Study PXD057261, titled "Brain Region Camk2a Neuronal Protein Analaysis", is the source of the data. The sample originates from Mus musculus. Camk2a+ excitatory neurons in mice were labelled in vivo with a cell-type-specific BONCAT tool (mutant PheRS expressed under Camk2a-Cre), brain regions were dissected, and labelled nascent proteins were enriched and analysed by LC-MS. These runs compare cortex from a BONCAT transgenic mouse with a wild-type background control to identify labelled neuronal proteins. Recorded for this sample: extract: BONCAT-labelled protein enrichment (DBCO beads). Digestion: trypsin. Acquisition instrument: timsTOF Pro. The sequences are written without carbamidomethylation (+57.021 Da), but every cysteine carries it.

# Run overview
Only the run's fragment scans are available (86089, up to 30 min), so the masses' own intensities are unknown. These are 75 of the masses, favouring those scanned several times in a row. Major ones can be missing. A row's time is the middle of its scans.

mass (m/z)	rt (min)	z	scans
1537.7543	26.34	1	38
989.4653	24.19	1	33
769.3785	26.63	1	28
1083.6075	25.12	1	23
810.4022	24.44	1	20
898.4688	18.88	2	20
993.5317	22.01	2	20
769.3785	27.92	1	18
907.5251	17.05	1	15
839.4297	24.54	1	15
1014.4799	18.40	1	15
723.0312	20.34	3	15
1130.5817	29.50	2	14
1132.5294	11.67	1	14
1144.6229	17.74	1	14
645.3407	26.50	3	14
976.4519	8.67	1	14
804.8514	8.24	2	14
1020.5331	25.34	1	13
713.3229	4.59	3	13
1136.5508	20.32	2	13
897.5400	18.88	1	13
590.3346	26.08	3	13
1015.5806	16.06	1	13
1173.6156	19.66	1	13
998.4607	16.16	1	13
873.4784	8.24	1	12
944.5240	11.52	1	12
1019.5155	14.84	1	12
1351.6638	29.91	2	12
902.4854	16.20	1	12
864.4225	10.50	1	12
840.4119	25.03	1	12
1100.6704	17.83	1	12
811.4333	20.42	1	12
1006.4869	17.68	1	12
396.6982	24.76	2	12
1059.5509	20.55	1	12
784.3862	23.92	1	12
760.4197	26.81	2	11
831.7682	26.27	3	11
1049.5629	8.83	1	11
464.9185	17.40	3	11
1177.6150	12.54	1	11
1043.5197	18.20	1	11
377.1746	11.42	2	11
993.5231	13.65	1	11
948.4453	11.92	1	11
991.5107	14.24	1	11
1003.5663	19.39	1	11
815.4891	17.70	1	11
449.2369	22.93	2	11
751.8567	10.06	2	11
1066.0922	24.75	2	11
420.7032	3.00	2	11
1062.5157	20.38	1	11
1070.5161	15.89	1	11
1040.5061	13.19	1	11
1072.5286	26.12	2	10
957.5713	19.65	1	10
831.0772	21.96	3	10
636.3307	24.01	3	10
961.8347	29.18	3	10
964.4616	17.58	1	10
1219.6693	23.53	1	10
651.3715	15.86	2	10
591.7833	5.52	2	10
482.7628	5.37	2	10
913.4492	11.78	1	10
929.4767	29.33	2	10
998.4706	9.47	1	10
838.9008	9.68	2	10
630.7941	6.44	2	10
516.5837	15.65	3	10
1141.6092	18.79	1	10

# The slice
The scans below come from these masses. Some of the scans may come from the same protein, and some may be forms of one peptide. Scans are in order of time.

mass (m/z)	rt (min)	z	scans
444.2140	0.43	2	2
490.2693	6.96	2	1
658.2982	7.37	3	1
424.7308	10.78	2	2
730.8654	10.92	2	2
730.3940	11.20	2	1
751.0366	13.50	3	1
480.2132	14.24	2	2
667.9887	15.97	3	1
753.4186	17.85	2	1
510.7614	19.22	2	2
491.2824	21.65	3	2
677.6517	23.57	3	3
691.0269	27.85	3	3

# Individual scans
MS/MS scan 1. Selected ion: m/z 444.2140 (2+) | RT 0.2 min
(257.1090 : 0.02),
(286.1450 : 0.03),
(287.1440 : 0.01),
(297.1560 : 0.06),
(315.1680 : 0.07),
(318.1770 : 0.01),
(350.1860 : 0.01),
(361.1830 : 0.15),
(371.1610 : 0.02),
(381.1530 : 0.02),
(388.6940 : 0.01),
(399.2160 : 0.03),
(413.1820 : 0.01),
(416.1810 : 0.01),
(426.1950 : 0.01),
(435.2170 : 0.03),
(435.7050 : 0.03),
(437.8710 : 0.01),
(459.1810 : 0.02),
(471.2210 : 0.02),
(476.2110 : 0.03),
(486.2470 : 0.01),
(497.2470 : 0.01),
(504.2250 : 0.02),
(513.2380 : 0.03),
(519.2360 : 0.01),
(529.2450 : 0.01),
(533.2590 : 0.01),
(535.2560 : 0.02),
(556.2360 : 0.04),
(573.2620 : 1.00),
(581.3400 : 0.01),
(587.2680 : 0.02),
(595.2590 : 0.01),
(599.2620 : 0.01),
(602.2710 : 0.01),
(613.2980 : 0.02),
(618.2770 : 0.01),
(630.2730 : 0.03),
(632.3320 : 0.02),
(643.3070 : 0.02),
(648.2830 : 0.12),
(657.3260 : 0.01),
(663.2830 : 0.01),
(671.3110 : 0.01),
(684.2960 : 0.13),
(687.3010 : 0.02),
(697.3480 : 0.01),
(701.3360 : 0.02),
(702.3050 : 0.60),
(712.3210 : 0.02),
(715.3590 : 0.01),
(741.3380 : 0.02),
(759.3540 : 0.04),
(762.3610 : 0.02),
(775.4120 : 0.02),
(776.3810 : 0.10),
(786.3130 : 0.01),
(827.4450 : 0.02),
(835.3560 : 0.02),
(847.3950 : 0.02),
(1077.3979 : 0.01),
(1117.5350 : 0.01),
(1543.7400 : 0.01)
Candidate: GKEPDGER (very strong, 99%)
Protein: CB1 cannabinoid receptor-interacting protein 1 (Cnrip1, Q5M8N0)
Peak labels:
| m/z | ion |
|---|---|
| 573.2620 | y5 |
| 702.3050 | y6 |
| 361.1830 | y3 |
| 684.2960 | y6-H2O |
| 315.1680 | b3 |
| 297.1560 | b3-H2O |
| 556.2360 | y5-NH3 |
| 476.2110 | y4 |
| 435.7050 | prec-NH3^2 |
| 459.1810 | y4-NH3 |

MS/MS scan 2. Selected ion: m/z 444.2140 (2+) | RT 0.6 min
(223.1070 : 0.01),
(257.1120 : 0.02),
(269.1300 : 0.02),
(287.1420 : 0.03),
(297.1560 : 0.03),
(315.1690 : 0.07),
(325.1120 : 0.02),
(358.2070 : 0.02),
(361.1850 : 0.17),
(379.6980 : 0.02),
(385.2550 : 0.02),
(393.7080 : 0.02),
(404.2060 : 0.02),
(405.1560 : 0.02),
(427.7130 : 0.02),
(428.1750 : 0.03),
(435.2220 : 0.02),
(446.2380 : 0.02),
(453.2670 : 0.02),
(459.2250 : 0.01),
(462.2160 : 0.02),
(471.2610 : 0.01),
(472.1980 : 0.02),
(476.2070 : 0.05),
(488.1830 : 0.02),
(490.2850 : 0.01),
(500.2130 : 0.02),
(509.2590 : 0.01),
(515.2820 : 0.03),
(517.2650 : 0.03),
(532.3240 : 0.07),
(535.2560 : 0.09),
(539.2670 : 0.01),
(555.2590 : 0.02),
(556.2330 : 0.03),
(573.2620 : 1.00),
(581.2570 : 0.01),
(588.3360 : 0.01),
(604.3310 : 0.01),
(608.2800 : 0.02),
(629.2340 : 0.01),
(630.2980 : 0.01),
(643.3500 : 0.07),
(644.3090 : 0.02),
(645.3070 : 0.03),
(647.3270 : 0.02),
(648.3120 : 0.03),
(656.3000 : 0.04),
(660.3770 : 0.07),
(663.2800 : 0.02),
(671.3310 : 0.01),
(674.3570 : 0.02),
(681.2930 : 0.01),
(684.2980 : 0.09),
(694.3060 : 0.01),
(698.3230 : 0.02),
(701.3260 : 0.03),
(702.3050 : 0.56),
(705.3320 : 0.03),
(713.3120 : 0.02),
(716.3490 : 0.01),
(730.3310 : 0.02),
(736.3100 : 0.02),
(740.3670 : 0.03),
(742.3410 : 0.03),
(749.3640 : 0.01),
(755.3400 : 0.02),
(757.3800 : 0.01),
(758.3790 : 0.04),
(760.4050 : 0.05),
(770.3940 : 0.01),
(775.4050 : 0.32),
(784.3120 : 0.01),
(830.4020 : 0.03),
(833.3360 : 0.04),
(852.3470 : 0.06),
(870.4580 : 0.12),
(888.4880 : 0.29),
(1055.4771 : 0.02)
The same precursor as scan 1 and at about the same time. The peaks in common include scan 1's b3, y3, y4, y5 and y6.
Candidate: GKEPDGER (very strong, 99%)
Protein: CB1 cannabinoid receptor-interacting protein 1 (Cnrip1, Q5M8N0)
Peak labels:
| m/z | ion |
|---|---|
| 573.2620 | y5 |
| 702.3050 | y6 |
| 361.1850 | y3 |
| 684.2980 | y6-H2O |
| 315.1690 | b3 |
| 476.2070 | y4 |
| 830.4020 | y7 |
| 297.1560 | b3-H2O |
| 556.2330 | y5-NH3 |
| 713.3120 | b7 |
| 555.2590 | y5-H2O |

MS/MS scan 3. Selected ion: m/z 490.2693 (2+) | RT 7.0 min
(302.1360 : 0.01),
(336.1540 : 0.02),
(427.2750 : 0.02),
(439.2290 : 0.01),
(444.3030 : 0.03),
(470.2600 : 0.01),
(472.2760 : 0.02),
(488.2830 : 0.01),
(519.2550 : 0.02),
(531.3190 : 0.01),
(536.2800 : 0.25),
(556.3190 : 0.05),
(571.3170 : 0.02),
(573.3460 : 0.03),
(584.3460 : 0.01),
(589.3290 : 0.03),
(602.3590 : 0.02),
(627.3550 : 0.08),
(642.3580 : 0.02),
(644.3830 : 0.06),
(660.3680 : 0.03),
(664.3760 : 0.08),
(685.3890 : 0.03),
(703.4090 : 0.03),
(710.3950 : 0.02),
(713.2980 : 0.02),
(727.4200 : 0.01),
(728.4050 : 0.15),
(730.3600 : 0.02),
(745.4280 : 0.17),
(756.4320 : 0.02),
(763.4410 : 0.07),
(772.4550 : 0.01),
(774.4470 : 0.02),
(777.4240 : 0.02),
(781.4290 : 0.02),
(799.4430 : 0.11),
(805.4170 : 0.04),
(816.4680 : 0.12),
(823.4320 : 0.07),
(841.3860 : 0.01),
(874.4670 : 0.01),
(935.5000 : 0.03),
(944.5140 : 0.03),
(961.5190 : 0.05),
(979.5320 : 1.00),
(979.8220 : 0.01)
Candidate: YATAEIRR (very strong, 99%)
Protein: Ganglioside-induced differentiation-associated protein 1-like 1 (Gdap1l1, Q8VE33)
Peak labels:
| m/z | ion |
|---|---|
| 979.5320 | prec |
| 745.4280 | y6 |
| 728.4050 | y6-NH3 |
| 816.4680 | y7 |
| 799.4430 | y7-NH3 |
| 627.3550 | y5-NH3 |
| 644.3830 | y5 |
| 556.3190 | y4-NH3 |
| 805.4170 | b7 |
| 573.3460 | y4 |
| 444.3030 | y3 |
| 427.2750 | y3-NH3 |
| 777.4240 | a7 |
| 336.1540 | b3 |
| 727.4200 | y6-H2O |
| 302.1360 | internal TAE |

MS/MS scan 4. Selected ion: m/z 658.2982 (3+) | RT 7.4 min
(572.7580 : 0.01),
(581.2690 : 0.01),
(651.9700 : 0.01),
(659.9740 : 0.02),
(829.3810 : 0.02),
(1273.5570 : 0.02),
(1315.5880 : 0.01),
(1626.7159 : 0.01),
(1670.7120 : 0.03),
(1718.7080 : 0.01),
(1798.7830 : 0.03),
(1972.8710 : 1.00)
Candidate: SGGQVRDEYREDYDAGR (strong, 90%)
Protein: Nuclear cap-binding protein subunit 2 (Ncbp2, Q9CQ49)
Peak labels:
| m/z | ion |
|---|---|
| 1798.7830 | b16 |
| 1670.7120 | b14 |
| 829.3810 | b8 |
| 1273.5570 | y10 |
| 1626.7159 | y13-NH3 |
| 572.7580 | y9^2 |
| 581.2690 | y5 |

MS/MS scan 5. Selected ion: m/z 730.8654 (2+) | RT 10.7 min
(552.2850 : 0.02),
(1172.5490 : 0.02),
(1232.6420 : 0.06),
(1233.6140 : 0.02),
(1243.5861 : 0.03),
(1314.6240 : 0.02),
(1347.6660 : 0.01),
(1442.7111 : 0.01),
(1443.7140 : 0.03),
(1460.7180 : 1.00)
Candidate: LDEELREASEAAK (strong, 90%)
Protein: Protein prune homolog 2 (Prune2, Q52KR3)
Peak labels:
| m/z | ion |
|---|---|
| 1460.7180 | prec |
| 1243.5861 | b11 |
| 1172.5490 | b10 |
| 1314.6240 | b12 |
| 552.2850 | y10^2 |

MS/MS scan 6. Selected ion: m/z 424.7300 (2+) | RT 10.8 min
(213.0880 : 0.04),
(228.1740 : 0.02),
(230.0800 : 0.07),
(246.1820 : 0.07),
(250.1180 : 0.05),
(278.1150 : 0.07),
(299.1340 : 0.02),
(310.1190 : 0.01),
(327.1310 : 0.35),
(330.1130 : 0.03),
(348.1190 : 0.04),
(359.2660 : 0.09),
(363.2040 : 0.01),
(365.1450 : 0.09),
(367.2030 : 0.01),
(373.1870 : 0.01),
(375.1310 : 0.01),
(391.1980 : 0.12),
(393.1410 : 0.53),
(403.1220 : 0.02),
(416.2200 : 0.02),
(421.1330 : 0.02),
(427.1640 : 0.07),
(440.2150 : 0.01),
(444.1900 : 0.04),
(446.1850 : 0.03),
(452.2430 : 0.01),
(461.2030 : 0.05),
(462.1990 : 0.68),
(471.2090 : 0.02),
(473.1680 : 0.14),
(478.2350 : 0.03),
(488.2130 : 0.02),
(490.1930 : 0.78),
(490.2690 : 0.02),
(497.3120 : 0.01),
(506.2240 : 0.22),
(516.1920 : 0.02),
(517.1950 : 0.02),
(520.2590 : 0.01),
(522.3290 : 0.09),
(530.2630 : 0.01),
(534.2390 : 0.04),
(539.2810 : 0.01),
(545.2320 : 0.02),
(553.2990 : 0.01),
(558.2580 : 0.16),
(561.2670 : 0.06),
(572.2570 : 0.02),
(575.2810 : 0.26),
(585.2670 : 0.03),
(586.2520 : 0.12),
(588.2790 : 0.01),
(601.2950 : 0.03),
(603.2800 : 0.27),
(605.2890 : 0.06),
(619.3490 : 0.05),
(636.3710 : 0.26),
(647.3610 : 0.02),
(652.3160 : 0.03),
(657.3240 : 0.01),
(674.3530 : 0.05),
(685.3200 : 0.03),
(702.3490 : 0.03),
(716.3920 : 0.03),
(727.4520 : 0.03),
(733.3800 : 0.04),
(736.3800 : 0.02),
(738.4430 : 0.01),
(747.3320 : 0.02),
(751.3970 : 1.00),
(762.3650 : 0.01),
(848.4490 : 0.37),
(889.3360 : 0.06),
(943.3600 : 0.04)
Candidate: PDNYIVK (very strong, 99%)
Protein: ATP-dependent RNA helicase DDX1 (Ddx1, Q91VR5)
Peak labels:
| m/z | ion |
|---|---|
| 751.3970 | y6 |
| 490.1930 | b4 |
| 462.1990 | a4 |
| 393.1410 | internal DNY |
| 848.4490 | prec |
| 327.1310 | b3 |
| 603.2800 | b5 |
| 636.3710 | y5 |
| 575.2810 | a5 |
| 506.2240 | internal DNYI |
| 473.1680 | b4-NH3 |
| 586.2520 | b5-NH3 |
| 391.1980 | internal NYI |
| 522.3290 | y4 |
| 359.2660 | y3 |
| 230.0800 | internal DN |
| 278.1150 | internal NY |
| 246.1820 | y2 |
| 250.1180 | internal NY-CO |
| 674.3530 | a6 |
| 619.3490 | y5-NH3 |
| 733.3800 | y6-H2O |
| 213.0880 | b2 |
| 585.2670 | b5-H2O |
| 685.3200 | b6-NH3 |
| 702.3490 | b6 |
| 416.2200 | prec-NH3^2 |
| 490.2690 | internal NYIV |
| 299.1340 | a3 |
| 367.2030 | y6-H2O^2 |

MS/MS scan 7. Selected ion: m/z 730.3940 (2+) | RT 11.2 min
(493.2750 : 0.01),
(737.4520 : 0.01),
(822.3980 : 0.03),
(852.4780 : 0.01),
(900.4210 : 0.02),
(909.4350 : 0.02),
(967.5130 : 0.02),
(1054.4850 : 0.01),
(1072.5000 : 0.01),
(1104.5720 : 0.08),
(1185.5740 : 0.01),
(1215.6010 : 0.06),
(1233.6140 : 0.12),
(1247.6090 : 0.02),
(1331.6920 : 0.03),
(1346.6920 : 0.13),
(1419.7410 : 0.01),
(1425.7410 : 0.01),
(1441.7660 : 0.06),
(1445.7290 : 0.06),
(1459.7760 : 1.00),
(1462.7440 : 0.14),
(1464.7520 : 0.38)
Candidate: ILEHDDVSYLKK (very strong, 99%)
Protein: Ganglioside-induced differentiation-associated protein 1-like 1 (Gdap1l1, Q8VE33)
Peak labels:
| m/z | ion |
|---|---|
| 1459.7760 | prec |
| 1346.6920 | y11 |
| 1233.6140 | y10 |
| 1104.5720 | y9 |
| 1215.6010 | y10-H2O |
| 822.3980 | b7 |
| 967.5130 | y8 |
| 909.4350 | b8 |
| 1185.5740 | b10 |
| 1072.5000 | b9 |
| 737.4520 | y6 |
| 852.4780 | y7 |
| 1054.4850 | b9-H2O |
| 493.2750 | b4 |

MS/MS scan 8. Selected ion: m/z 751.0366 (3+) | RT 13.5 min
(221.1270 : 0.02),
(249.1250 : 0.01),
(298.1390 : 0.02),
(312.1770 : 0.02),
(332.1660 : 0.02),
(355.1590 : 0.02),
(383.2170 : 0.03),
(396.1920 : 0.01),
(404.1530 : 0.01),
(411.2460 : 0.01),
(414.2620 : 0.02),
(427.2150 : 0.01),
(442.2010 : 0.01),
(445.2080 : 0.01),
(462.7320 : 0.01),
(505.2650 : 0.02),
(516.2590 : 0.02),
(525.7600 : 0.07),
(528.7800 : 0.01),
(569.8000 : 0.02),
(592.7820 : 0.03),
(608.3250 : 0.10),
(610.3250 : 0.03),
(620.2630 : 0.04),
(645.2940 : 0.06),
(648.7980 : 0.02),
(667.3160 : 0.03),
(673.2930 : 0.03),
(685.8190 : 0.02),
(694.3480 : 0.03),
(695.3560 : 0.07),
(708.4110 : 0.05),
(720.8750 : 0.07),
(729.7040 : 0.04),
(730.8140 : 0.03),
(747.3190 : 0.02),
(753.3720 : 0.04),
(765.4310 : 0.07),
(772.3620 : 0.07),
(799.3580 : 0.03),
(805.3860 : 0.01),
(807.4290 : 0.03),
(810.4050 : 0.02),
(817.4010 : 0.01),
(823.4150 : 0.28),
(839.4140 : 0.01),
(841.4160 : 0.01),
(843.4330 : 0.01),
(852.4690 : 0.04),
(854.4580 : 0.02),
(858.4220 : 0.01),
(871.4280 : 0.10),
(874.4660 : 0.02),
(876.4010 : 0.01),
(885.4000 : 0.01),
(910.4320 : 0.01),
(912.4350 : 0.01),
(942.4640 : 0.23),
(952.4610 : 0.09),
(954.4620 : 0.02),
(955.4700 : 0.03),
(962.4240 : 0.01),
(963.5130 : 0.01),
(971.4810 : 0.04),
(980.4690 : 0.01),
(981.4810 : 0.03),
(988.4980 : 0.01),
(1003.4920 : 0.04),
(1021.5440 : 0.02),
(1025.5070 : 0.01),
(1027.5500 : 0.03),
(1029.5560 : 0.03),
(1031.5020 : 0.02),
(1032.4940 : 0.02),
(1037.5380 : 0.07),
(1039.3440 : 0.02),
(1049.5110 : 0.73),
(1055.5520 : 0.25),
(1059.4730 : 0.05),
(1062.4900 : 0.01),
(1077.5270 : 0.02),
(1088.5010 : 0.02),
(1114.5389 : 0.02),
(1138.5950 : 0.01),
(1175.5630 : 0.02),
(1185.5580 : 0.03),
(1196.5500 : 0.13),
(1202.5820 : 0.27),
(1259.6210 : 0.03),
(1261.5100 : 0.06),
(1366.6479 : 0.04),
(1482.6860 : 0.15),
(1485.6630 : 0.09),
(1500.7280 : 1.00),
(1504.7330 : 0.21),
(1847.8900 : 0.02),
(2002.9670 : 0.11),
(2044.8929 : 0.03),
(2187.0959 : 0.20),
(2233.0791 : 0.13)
Candidate: TFTGEHVVALM(+15.99)PEAGSPQHAR (very strong, 99%)
Protein: Ganglioside-induced differentiation-associated protein 1-like 1 (Gdap1l1, Q8VE33)
Peak labels:
| m/z | ion |
|---|---|
| 1049.5110 | y10 |
| 823.4150 | y8 |
| 1202.5820 | b11 |
| 1055.5520 | b10 |
| 942.4640 | b9 |
| 1196.5500 | y11 |
| 2002.9670 | y19 |
| 871.4280 | b8 |
| 608.3250 | y5 |
| 952.4610 | y9 |
| 695.3560 | y6 |
| 1037.5380 | b10-H2O |
| 772.3620 | b7 |
| 645.2940 | a6 |
| 729.7040 | prec-CH4SO^3 |
| 1003.4920 | b19^2 |
| 383.2170 | y3 |
| 1027.5500 | a10 |
| 592.7820 | b11-H2O^2 |
| 673.2930 | b6 |
| 298.1390 | internal PEA |
| 516.2590 | y10-H2O^2 |
| 355.1590 | internal PEAG |
| 1032.4940 | y10-NH3 |
| 1031.5020 | y10-H2O |
| 221.1270 | a2 |
| 332.1660 | b3-H2O |
| 462.7320 | b9-H2O^2 |
| 427.2150 | b8-H2O^2 |
| 843.4330 | a8 |
| 1138.5950 | b11-CH4SO |
| 858.4220 | y16^2 |
| 249.1250 | b2 |

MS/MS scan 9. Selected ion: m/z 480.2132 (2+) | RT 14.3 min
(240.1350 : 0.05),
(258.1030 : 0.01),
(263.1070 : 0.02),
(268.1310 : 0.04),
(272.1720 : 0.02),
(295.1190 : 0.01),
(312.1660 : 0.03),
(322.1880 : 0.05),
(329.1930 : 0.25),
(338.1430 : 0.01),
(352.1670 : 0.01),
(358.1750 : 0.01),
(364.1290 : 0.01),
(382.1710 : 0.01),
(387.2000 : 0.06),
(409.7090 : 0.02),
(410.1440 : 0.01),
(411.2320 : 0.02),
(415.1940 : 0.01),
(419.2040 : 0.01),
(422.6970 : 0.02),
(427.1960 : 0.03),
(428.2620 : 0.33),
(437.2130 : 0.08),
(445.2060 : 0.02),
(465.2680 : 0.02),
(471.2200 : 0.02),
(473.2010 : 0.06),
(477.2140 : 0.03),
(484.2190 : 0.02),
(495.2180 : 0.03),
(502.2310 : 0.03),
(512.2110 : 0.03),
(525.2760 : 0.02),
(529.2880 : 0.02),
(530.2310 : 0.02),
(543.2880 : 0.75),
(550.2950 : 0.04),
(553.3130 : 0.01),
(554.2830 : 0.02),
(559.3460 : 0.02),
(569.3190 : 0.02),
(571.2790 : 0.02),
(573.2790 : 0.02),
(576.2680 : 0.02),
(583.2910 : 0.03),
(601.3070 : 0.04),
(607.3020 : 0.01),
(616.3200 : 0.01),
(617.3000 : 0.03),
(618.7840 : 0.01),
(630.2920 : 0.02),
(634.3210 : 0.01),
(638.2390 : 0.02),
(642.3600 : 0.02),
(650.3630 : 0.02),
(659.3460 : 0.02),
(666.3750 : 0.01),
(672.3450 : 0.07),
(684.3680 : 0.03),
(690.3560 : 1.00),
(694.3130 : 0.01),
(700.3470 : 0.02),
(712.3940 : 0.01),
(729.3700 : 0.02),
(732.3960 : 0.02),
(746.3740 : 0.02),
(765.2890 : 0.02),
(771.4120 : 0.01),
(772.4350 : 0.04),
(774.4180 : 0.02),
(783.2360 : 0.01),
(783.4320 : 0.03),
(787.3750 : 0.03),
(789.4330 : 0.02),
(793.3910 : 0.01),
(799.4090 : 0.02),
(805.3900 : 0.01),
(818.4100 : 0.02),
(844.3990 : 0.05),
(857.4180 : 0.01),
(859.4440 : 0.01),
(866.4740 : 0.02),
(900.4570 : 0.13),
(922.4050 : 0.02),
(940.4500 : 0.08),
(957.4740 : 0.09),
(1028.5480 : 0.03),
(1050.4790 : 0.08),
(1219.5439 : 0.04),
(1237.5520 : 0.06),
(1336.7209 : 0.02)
Candidate: DGDQQSPGR (weak, 45%)
Protein: [F-actin]-monooxygenase MICAL2 (Mical2, Q8BML1), if the peptide is right
Peak labels:
| m/z | ion |
|---|---|
| 329.1930 | y3 |
| 672.3450 | y6 |
| 844.3990 | y8 |
| 787.3750 | y7 |
| 312.1660 | y3-NH3 |
| 422.6970 | y8^2 |

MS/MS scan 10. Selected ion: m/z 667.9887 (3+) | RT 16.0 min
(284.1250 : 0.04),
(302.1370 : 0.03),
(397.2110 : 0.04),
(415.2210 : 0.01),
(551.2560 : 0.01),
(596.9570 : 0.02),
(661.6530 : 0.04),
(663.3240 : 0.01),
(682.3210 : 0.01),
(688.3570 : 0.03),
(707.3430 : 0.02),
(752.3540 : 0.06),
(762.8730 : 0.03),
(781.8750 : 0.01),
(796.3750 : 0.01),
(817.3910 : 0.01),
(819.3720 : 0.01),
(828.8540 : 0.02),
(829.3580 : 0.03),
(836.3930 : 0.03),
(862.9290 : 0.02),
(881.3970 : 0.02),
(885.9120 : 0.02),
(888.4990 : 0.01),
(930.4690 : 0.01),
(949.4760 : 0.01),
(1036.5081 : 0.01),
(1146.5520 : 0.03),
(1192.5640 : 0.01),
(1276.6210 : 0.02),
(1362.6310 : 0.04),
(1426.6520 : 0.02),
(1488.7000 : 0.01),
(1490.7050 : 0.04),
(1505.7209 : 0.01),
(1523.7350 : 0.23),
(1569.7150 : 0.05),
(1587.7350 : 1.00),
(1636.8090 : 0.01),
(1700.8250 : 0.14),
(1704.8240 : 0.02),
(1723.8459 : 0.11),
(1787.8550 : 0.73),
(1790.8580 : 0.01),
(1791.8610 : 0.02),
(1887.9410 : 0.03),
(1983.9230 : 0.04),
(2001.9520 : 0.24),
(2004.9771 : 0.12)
Candidate: DVSLPQSEHKEPWFM(+15.99)R (very strong, 99%)
Protein: Ganglioside-induced differentiation-associated protein 1-like 1 (Gdap1l1, Q8VE33)
Peak labels:
| m/z | ion |
|---|---|
| 1587.7350 | y12 |
| 1787.8550 | y14 |
| 2001.9520 | prec |
| 1523.7350 | y12-CH4SO |
| 1700.8250 | y13 |
| 752.3540 | y5 |
| 1569.7150 | y12-H2O |
| 397.2110 | b4-H2O |
| 1490.7050 | y11 |
| 1362.6310 | y10 |
| 284.1250 | b3-H2O |
| 688.3570 | y5-CH4SO |
| 1146.5520 | y8 |
| 302.1370 | b3 |
| 885.9120 | y14-NH3^2 |
| 707.3430 | internal PQSEHK |
| 881.3970 | y6 |
| 415.2210 | b4 |

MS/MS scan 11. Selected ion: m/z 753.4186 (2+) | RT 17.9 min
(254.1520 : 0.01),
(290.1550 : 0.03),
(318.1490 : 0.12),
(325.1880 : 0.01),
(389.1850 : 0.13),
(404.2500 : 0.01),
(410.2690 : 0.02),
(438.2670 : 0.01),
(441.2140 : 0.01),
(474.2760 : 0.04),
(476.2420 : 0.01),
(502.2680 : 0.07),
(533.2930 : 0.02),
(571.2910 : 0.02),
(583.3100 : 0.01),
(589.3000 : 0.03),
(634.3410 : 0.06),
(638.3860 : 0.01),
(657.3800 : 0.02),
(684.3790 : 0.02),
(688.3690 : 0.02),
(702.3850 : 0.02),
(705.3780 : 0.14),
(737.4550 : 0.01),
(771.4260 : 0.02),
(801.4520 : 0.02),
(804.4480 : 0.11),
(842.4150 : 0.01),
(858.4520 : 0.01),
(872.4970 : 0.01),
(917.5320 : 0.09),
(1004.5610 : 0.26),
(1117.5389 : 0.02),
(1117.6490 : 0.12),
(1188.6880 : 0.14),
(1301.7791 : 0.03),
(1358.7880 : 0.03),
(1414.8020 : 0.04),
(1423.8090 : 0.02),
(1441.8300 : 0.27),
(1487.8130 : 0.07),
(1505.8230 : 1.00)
Candidate: M(+15.99)GLAISLVATEKEK (very strong, 99%)
Protein: ATP-dependent RNA helicase DDX1 (Ddx1, Q91VR5)
Peak labels:
| m/z | ion |
|---|---|
| 1505.8230 | prec |
| 1004.5610 | y9 |
| 705.3780 | y6 |
| 1188.6880 | y11 |
| 389.1850 | b4 |
| 1117.6490 | y10 |
| 318.1490 | b3 |
| 804.4480 | y7 |
| 917.5320 | y8 |
| 502.2680 | b5 |
| 634.3410 | y5 |
| 474.2760 | a5 |
| 1301.7791 | y12 |
| 1358.7880 | y13 |
| 589.3000 | b6 |
| 290.1550 | a3 |
| 571.2910 | b6-H2O |
| 801.4520 | b8 |
| 533.2930 | y4 |
| 684.3790 | b7-H2O |
| 702.3850 | b7 |
| 254.1520 | b3-CH4SO |
| 325.1880 | b4-CH4SO |
| 872.4970 | b9 |
| 638.3860 | b7-CH4SO |
| 404.2500 | y3 |
| 737.4550 | b8-CH4SO |

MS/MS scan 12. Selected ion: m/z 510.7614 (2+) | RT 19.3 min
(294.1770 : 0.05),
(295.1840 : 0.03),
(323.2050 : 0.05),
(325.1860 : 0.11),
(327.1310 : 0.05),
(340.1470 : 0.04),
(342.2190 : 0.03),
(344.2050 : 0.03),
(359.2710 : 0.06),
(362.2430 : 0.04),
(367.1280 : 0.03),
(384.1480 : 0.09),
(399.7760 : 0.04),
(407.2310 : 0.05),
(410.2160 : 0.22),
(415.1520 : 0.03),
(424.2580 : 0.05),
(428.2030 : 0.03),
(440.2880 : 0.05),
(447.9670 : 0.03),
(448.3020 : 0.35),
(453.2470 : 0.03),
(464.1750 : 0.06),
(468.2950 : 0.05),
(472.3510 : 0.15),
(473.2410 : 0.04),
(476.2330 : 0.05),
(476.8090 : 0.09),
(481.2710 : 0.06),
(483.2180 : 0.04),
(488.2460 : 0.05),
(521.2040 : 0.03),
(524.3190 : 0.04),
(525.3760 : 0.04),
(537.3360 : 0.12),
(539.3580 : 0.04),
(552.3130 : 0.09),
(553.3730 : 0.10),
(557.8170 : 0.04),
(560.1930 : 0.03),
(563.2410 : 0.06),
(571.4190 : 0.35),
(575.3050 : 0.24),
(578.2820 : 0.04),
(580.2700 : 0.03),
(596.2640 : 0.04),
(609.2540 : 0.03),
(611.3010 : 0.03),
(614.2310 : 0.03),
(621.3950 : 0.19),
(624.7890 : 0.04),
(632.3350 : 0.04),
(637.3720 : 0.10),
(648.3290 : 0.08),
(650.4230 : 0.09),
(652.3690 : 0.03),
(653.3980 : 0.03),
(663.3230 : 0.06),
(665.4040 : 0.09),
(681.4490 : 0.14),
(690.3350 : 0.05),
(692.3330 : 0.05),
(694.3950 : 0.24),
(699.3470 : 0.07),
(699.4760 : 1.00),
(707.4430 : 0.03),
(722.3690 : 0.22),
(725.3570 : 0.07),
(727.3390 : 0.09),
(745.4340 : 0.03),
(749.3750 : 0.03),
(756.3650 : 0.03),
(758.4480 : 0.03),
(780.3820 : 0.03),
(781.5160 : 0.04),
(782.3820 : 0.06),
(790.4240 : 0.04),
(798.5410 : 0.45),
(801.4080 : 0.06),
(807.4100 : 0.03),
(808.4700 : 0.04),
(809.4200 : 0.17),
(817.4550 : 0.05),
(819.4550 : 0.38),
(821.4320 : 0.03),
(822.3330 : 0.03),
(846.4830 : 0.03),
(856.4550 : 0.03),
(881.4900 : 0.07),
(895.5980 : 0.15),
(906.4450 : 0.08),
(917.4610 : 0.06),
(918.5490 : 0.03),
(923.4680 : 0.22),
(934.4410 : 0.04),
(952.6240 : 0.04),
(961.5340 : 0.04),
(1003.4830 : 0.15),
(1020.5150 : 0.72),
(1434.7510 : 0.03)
Candidate: PNDGPVFFK (strong, 85%)
Protein: CB1 cannabinoid receptor-interacting protein 1 (Cnrip1, Q5M8N0)
Peak labels:
| m/z | ion |
|---|---|
| 1020.5150 | prec |
| 694.3950 | y6 |
| 923.4680 | y8 |
| 809.4200 | y7 |
| 637.3720 | y5 |
| 727.3390 | b7 |
| 384.1480 | b4 |
| 906.4450 | y8-NH3 |
| 699.3470 | a7 |
| 563.2410 | b6-NH3 |
| 464.1750 | b5-NH3 |
| 294.1770 | y2 |
| 327.1310 | b3 |
| 580.2700 | b6 |
| 367.1280 | b4-NH3 |

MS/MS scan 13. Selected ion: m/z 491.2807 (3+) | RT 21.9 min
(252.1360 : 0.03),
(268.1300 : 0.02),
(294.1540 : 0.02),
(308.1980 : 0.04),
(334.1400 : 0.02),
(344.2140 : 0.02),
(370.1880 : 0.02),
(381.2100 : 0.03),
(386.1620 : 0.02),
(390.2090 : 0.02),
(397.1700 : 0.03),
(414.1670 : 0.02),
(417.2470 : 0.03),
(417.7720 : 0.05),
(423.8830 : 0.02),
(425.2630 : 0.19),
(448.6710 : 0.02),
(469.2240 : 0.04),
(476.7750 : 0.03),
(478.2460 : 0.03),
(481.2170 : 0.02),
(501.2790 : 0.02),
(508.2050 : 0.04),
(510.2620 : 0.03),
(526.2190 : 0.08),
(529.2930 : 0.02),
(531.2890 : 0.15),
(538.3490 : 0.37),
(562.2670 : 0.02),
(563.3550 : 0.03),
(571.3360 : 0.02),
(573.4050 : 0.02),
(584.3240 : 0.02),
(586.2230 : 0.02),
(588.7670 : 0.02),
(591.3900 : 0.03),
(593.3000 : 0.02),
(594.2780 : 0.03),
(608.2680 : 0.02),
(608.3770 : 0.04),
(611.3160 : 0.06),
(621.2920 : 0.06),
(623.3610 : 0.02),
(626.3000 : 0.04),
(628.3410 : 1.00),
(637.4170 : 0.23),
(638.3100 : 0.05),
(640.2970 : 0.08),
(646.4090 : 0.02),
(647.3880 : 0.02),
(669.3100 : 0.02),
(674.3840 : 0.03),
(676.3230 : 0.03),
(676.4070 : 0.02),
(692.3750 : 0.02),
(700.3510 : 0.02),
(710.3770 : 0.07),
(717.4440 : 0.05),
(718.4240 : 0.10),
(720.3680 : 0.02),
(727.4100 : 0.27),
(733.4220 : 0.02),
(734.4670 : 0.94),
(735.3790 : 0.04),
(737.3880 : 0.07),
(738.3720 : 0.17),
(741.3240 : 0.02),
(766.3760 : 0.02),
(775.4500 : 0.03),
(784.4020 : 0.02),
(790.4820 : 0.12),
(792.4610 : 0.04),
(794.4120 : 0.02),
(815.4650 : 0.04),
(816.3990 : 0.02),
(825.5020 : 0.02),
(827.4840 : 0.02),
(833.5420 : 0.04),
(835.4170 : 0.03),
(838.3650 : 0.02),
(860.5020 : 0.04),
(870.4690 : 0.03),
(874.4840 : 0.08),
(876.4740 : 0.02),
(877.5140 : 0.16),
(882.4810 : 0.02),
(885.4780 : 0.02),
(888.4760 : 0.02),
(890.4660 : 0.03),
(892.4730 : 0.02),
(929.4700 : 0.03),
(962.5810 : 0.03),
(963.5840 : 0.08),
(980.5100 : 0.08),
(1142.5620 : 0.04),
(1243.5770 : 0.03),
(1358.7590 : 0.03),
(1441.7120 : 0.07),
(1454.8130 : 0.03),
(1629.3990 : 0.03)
Candidate: LN(-17.03)LGEEVPVIIHR (moderate, 70%)
Protein: Ganglioside-induced differentiation-associated protein 1-like 1 (Gdap1l1, Q8VE33), if the peptide is right
Peak labels:
| m/z | ion |
|---|---|
| 734.4670 | y6 |
| 538.3490 | y4 |
| 637.4170 | y5 |
| 425.2630 | y3 |
| 738.3720 | b7 |
| 710.3770 | a7 |
| 621.2920 | b6-H2O |
| 717.4440 | y6-NH3 |
| 833.5420 | y7 |
| 510.2620 | b5 |
| 1358.7590 | y12 |
| 381.2100 | b4 |
| 397.1700 | internal N(-17.03)LGE |
| 835.4170 | b8 |
| 962.5810 | y8 |
| 268.1300 | internal N(-17.03)LG |
| 720.3680 | b7-H2O |

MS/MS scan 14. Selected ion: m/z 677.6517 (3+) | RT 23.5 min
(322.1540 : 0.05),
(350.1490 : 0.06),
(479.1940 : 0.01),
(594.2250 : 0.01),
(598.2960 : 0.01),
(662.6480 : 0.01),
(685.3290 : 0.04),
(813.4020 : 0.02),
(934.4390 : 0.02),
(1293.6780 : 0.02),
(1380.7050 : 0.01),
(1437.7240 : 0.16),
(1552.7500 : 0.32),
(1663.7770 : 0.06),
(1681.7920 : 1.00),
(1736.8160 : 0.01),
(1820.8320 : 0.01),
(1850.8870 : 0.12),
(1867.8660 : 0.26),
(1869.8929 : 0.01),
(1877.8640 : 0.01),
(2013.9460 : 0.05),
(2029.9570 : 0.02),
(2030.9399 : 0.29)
Candidate: YWEDGSRPNLQSFFER (very strong, 99%)
Protein: Ganglioside-induced differentiation-associated protein 1-like 1 (Gdap1l1, Q8VE33)
Peak labels:
| m/z | ion |
|---|---|
| 1681.7920 | y14 |
| 1552.7500 | y13 |
| 2030.9399 | prec |
| 1867.8660 | y15 |
| 1437.7240 | y12 |
| 350.1490 | b2 |
| 1663.7770 | y14-H2O |
| 322.1540 | a2 |
| 685.3290 | y5 |
| 934.4390 | y15^2 |
| 1293.6780 | y10 |
| 813.4020 | y6 |
| 479.1940 | b3 |
| 598.2960 | y4 |
| 594.2250 | b4 |
| 1380.7050 | y11 |

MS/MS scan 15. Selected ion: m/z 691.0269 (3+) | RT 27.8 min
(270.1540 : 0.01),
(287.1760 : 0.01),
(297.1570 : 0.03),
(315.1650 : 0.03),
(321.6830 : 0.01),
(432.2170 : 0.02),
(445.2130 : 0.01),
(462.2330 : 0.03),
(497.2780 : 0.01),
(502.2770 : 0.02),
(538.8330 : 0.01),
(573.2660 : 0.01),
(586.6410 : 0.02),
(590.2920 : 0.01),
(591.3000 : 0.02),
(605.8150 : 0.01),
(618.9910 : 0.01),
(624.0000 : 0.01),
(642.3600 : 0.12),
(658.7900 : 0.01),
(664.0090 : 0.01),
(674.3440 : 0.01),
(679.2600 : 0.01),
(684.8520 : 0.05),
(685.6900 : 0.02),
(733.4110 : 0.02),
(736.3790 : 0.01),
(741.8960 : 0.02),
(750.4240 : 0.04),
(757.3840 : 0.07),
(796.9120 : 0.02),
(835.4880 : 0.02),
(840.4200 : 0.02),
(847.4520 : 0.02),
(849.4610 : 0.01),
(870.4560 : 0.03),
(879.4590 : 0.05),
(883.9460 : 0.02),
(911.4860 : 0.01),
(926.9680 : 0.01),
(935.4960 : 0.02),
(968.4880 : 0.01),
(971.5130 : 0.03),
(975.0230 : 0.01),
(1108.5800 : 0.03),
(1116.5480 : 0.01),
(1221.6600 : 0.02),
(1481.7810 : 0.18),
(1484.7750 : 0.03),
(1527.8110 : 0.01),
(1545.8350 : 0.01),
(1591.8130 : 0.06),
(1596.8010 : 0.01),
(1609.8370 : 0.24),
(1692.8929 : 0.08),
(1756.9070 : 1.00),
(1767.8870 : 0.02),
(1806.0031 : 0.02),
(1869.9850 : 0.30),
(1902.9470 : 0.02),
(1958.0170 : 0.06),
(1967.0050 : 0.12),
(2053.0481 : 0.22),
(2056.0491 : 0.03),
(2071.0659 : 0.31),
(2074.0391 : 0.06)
Candidate: NSIFQLM(+15.99)IHTLDPLAEGR (very strong, 99%)
Protein: a variant or close relative of Sodium/potassium/calcium exchanger 2 (Slc24a2, Q8BUN9)
Peak labels:
| m/z | ion |
|---|---|
| 1756.9070 | y15 |
| 2071.0659 | prec |
| 1869.9850 | y16 |
| 1609.8370 | y14 |
| 1481.7810 | y13 |
| 642.3600 | y6 |
| 1692.8929 | b15-H2O |
| 757.3840 | y7 |
| 1591.8130 | y14-H2O |
| 684.8520 | y12^2 |
| 971.5130 | y9 |
| 297.1570 | b3-H2O |
| 315.1650 | b3 |
| 1108.5800 | y10 |
| 870.4560 | y8 |
| 462.2330 | b4 |
| 796.9120 | y14-NH3^2 |
| 1221.6600 | y11 |
| 432.2170 | y4 |
| 935.4960 | y16^2 |
| 1545.8350 | y14-CH4SO |
| 287.1760 | a3 |
| 445.2130 | b4-NH3 |
| 590.2920 | b5 |
| 624.0000 | y16^3 |
| 573.2660 | b5-NH3 |
| 321.6830 | y6^2 |

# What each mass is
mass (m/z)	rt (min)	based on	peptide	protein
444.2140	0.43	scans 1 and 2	GKEPDGER	Cnrip1
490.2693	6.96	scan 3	YATAEIRR	Gdap1l1
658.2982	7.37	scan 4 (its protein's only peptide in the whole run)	SGGQVRDEYREDYDAGR	Ncbp2 (rests on one peptide)
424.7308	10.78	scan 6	PDNYIVK	Ddx1
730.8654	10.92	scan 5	LDEELREASEAAK	Prune2
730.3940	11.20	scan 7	ILEHDDVSYLKK	Gdap1l1
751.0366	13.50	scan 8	TFTGEHVVALM(+15.99)PEAGSPQHAR	Gdap1l1
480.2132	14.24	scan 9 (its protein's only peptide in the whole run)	DGDQQSPGR (only a guess)	Mical2, if the peptide is right (rests on one peptide)
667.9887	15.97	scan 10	DVSLPQSEHKEPWFM(+15.99)R	Gdap1l1
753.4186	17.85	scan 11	M(+15.99)GLAISLVATEKEK	Ddx1
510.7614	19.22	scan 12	PNDGPVFFK	Cnrip1
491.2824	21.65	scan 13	LN(-17.03)LGEEVPVIIHR (uncertain)	Gdap1l1, if the peptide is right
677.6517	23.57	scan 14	YWEDGSRPNLQSFFER	Gdap1l1
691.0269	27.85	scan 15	NSIFQLM(+15.99)IHTLDPLAEGR	a variant or close relative of Slc24a2

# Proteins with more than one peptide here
- Scans 1, 2 and 12: 2 peptides of CB1 cannabinoid receptor-interacting protein 1 (Cnrip1, Q5M8N0). These scans cover residues 18-26 and 75-82 of its 164 residues.
- Scans 3, 7, 8, 10 and 14: 5 peptides of Ganglioside-induced differentiation-associated protein 1-like 1 (Gdap1l1, Q8VE33). These scans cover residues 79-94, 124-144, 179-186, 221-232 and 292-307 of its 370 residues. Scan 13 may belong here too.
- Scans 6 and 11: 2 peptides of ATP-dependent RNA helicase DDX1 (Ddx1, Q91VR5). These scans cover residues 262-268 and 612-625 of its 740 residues.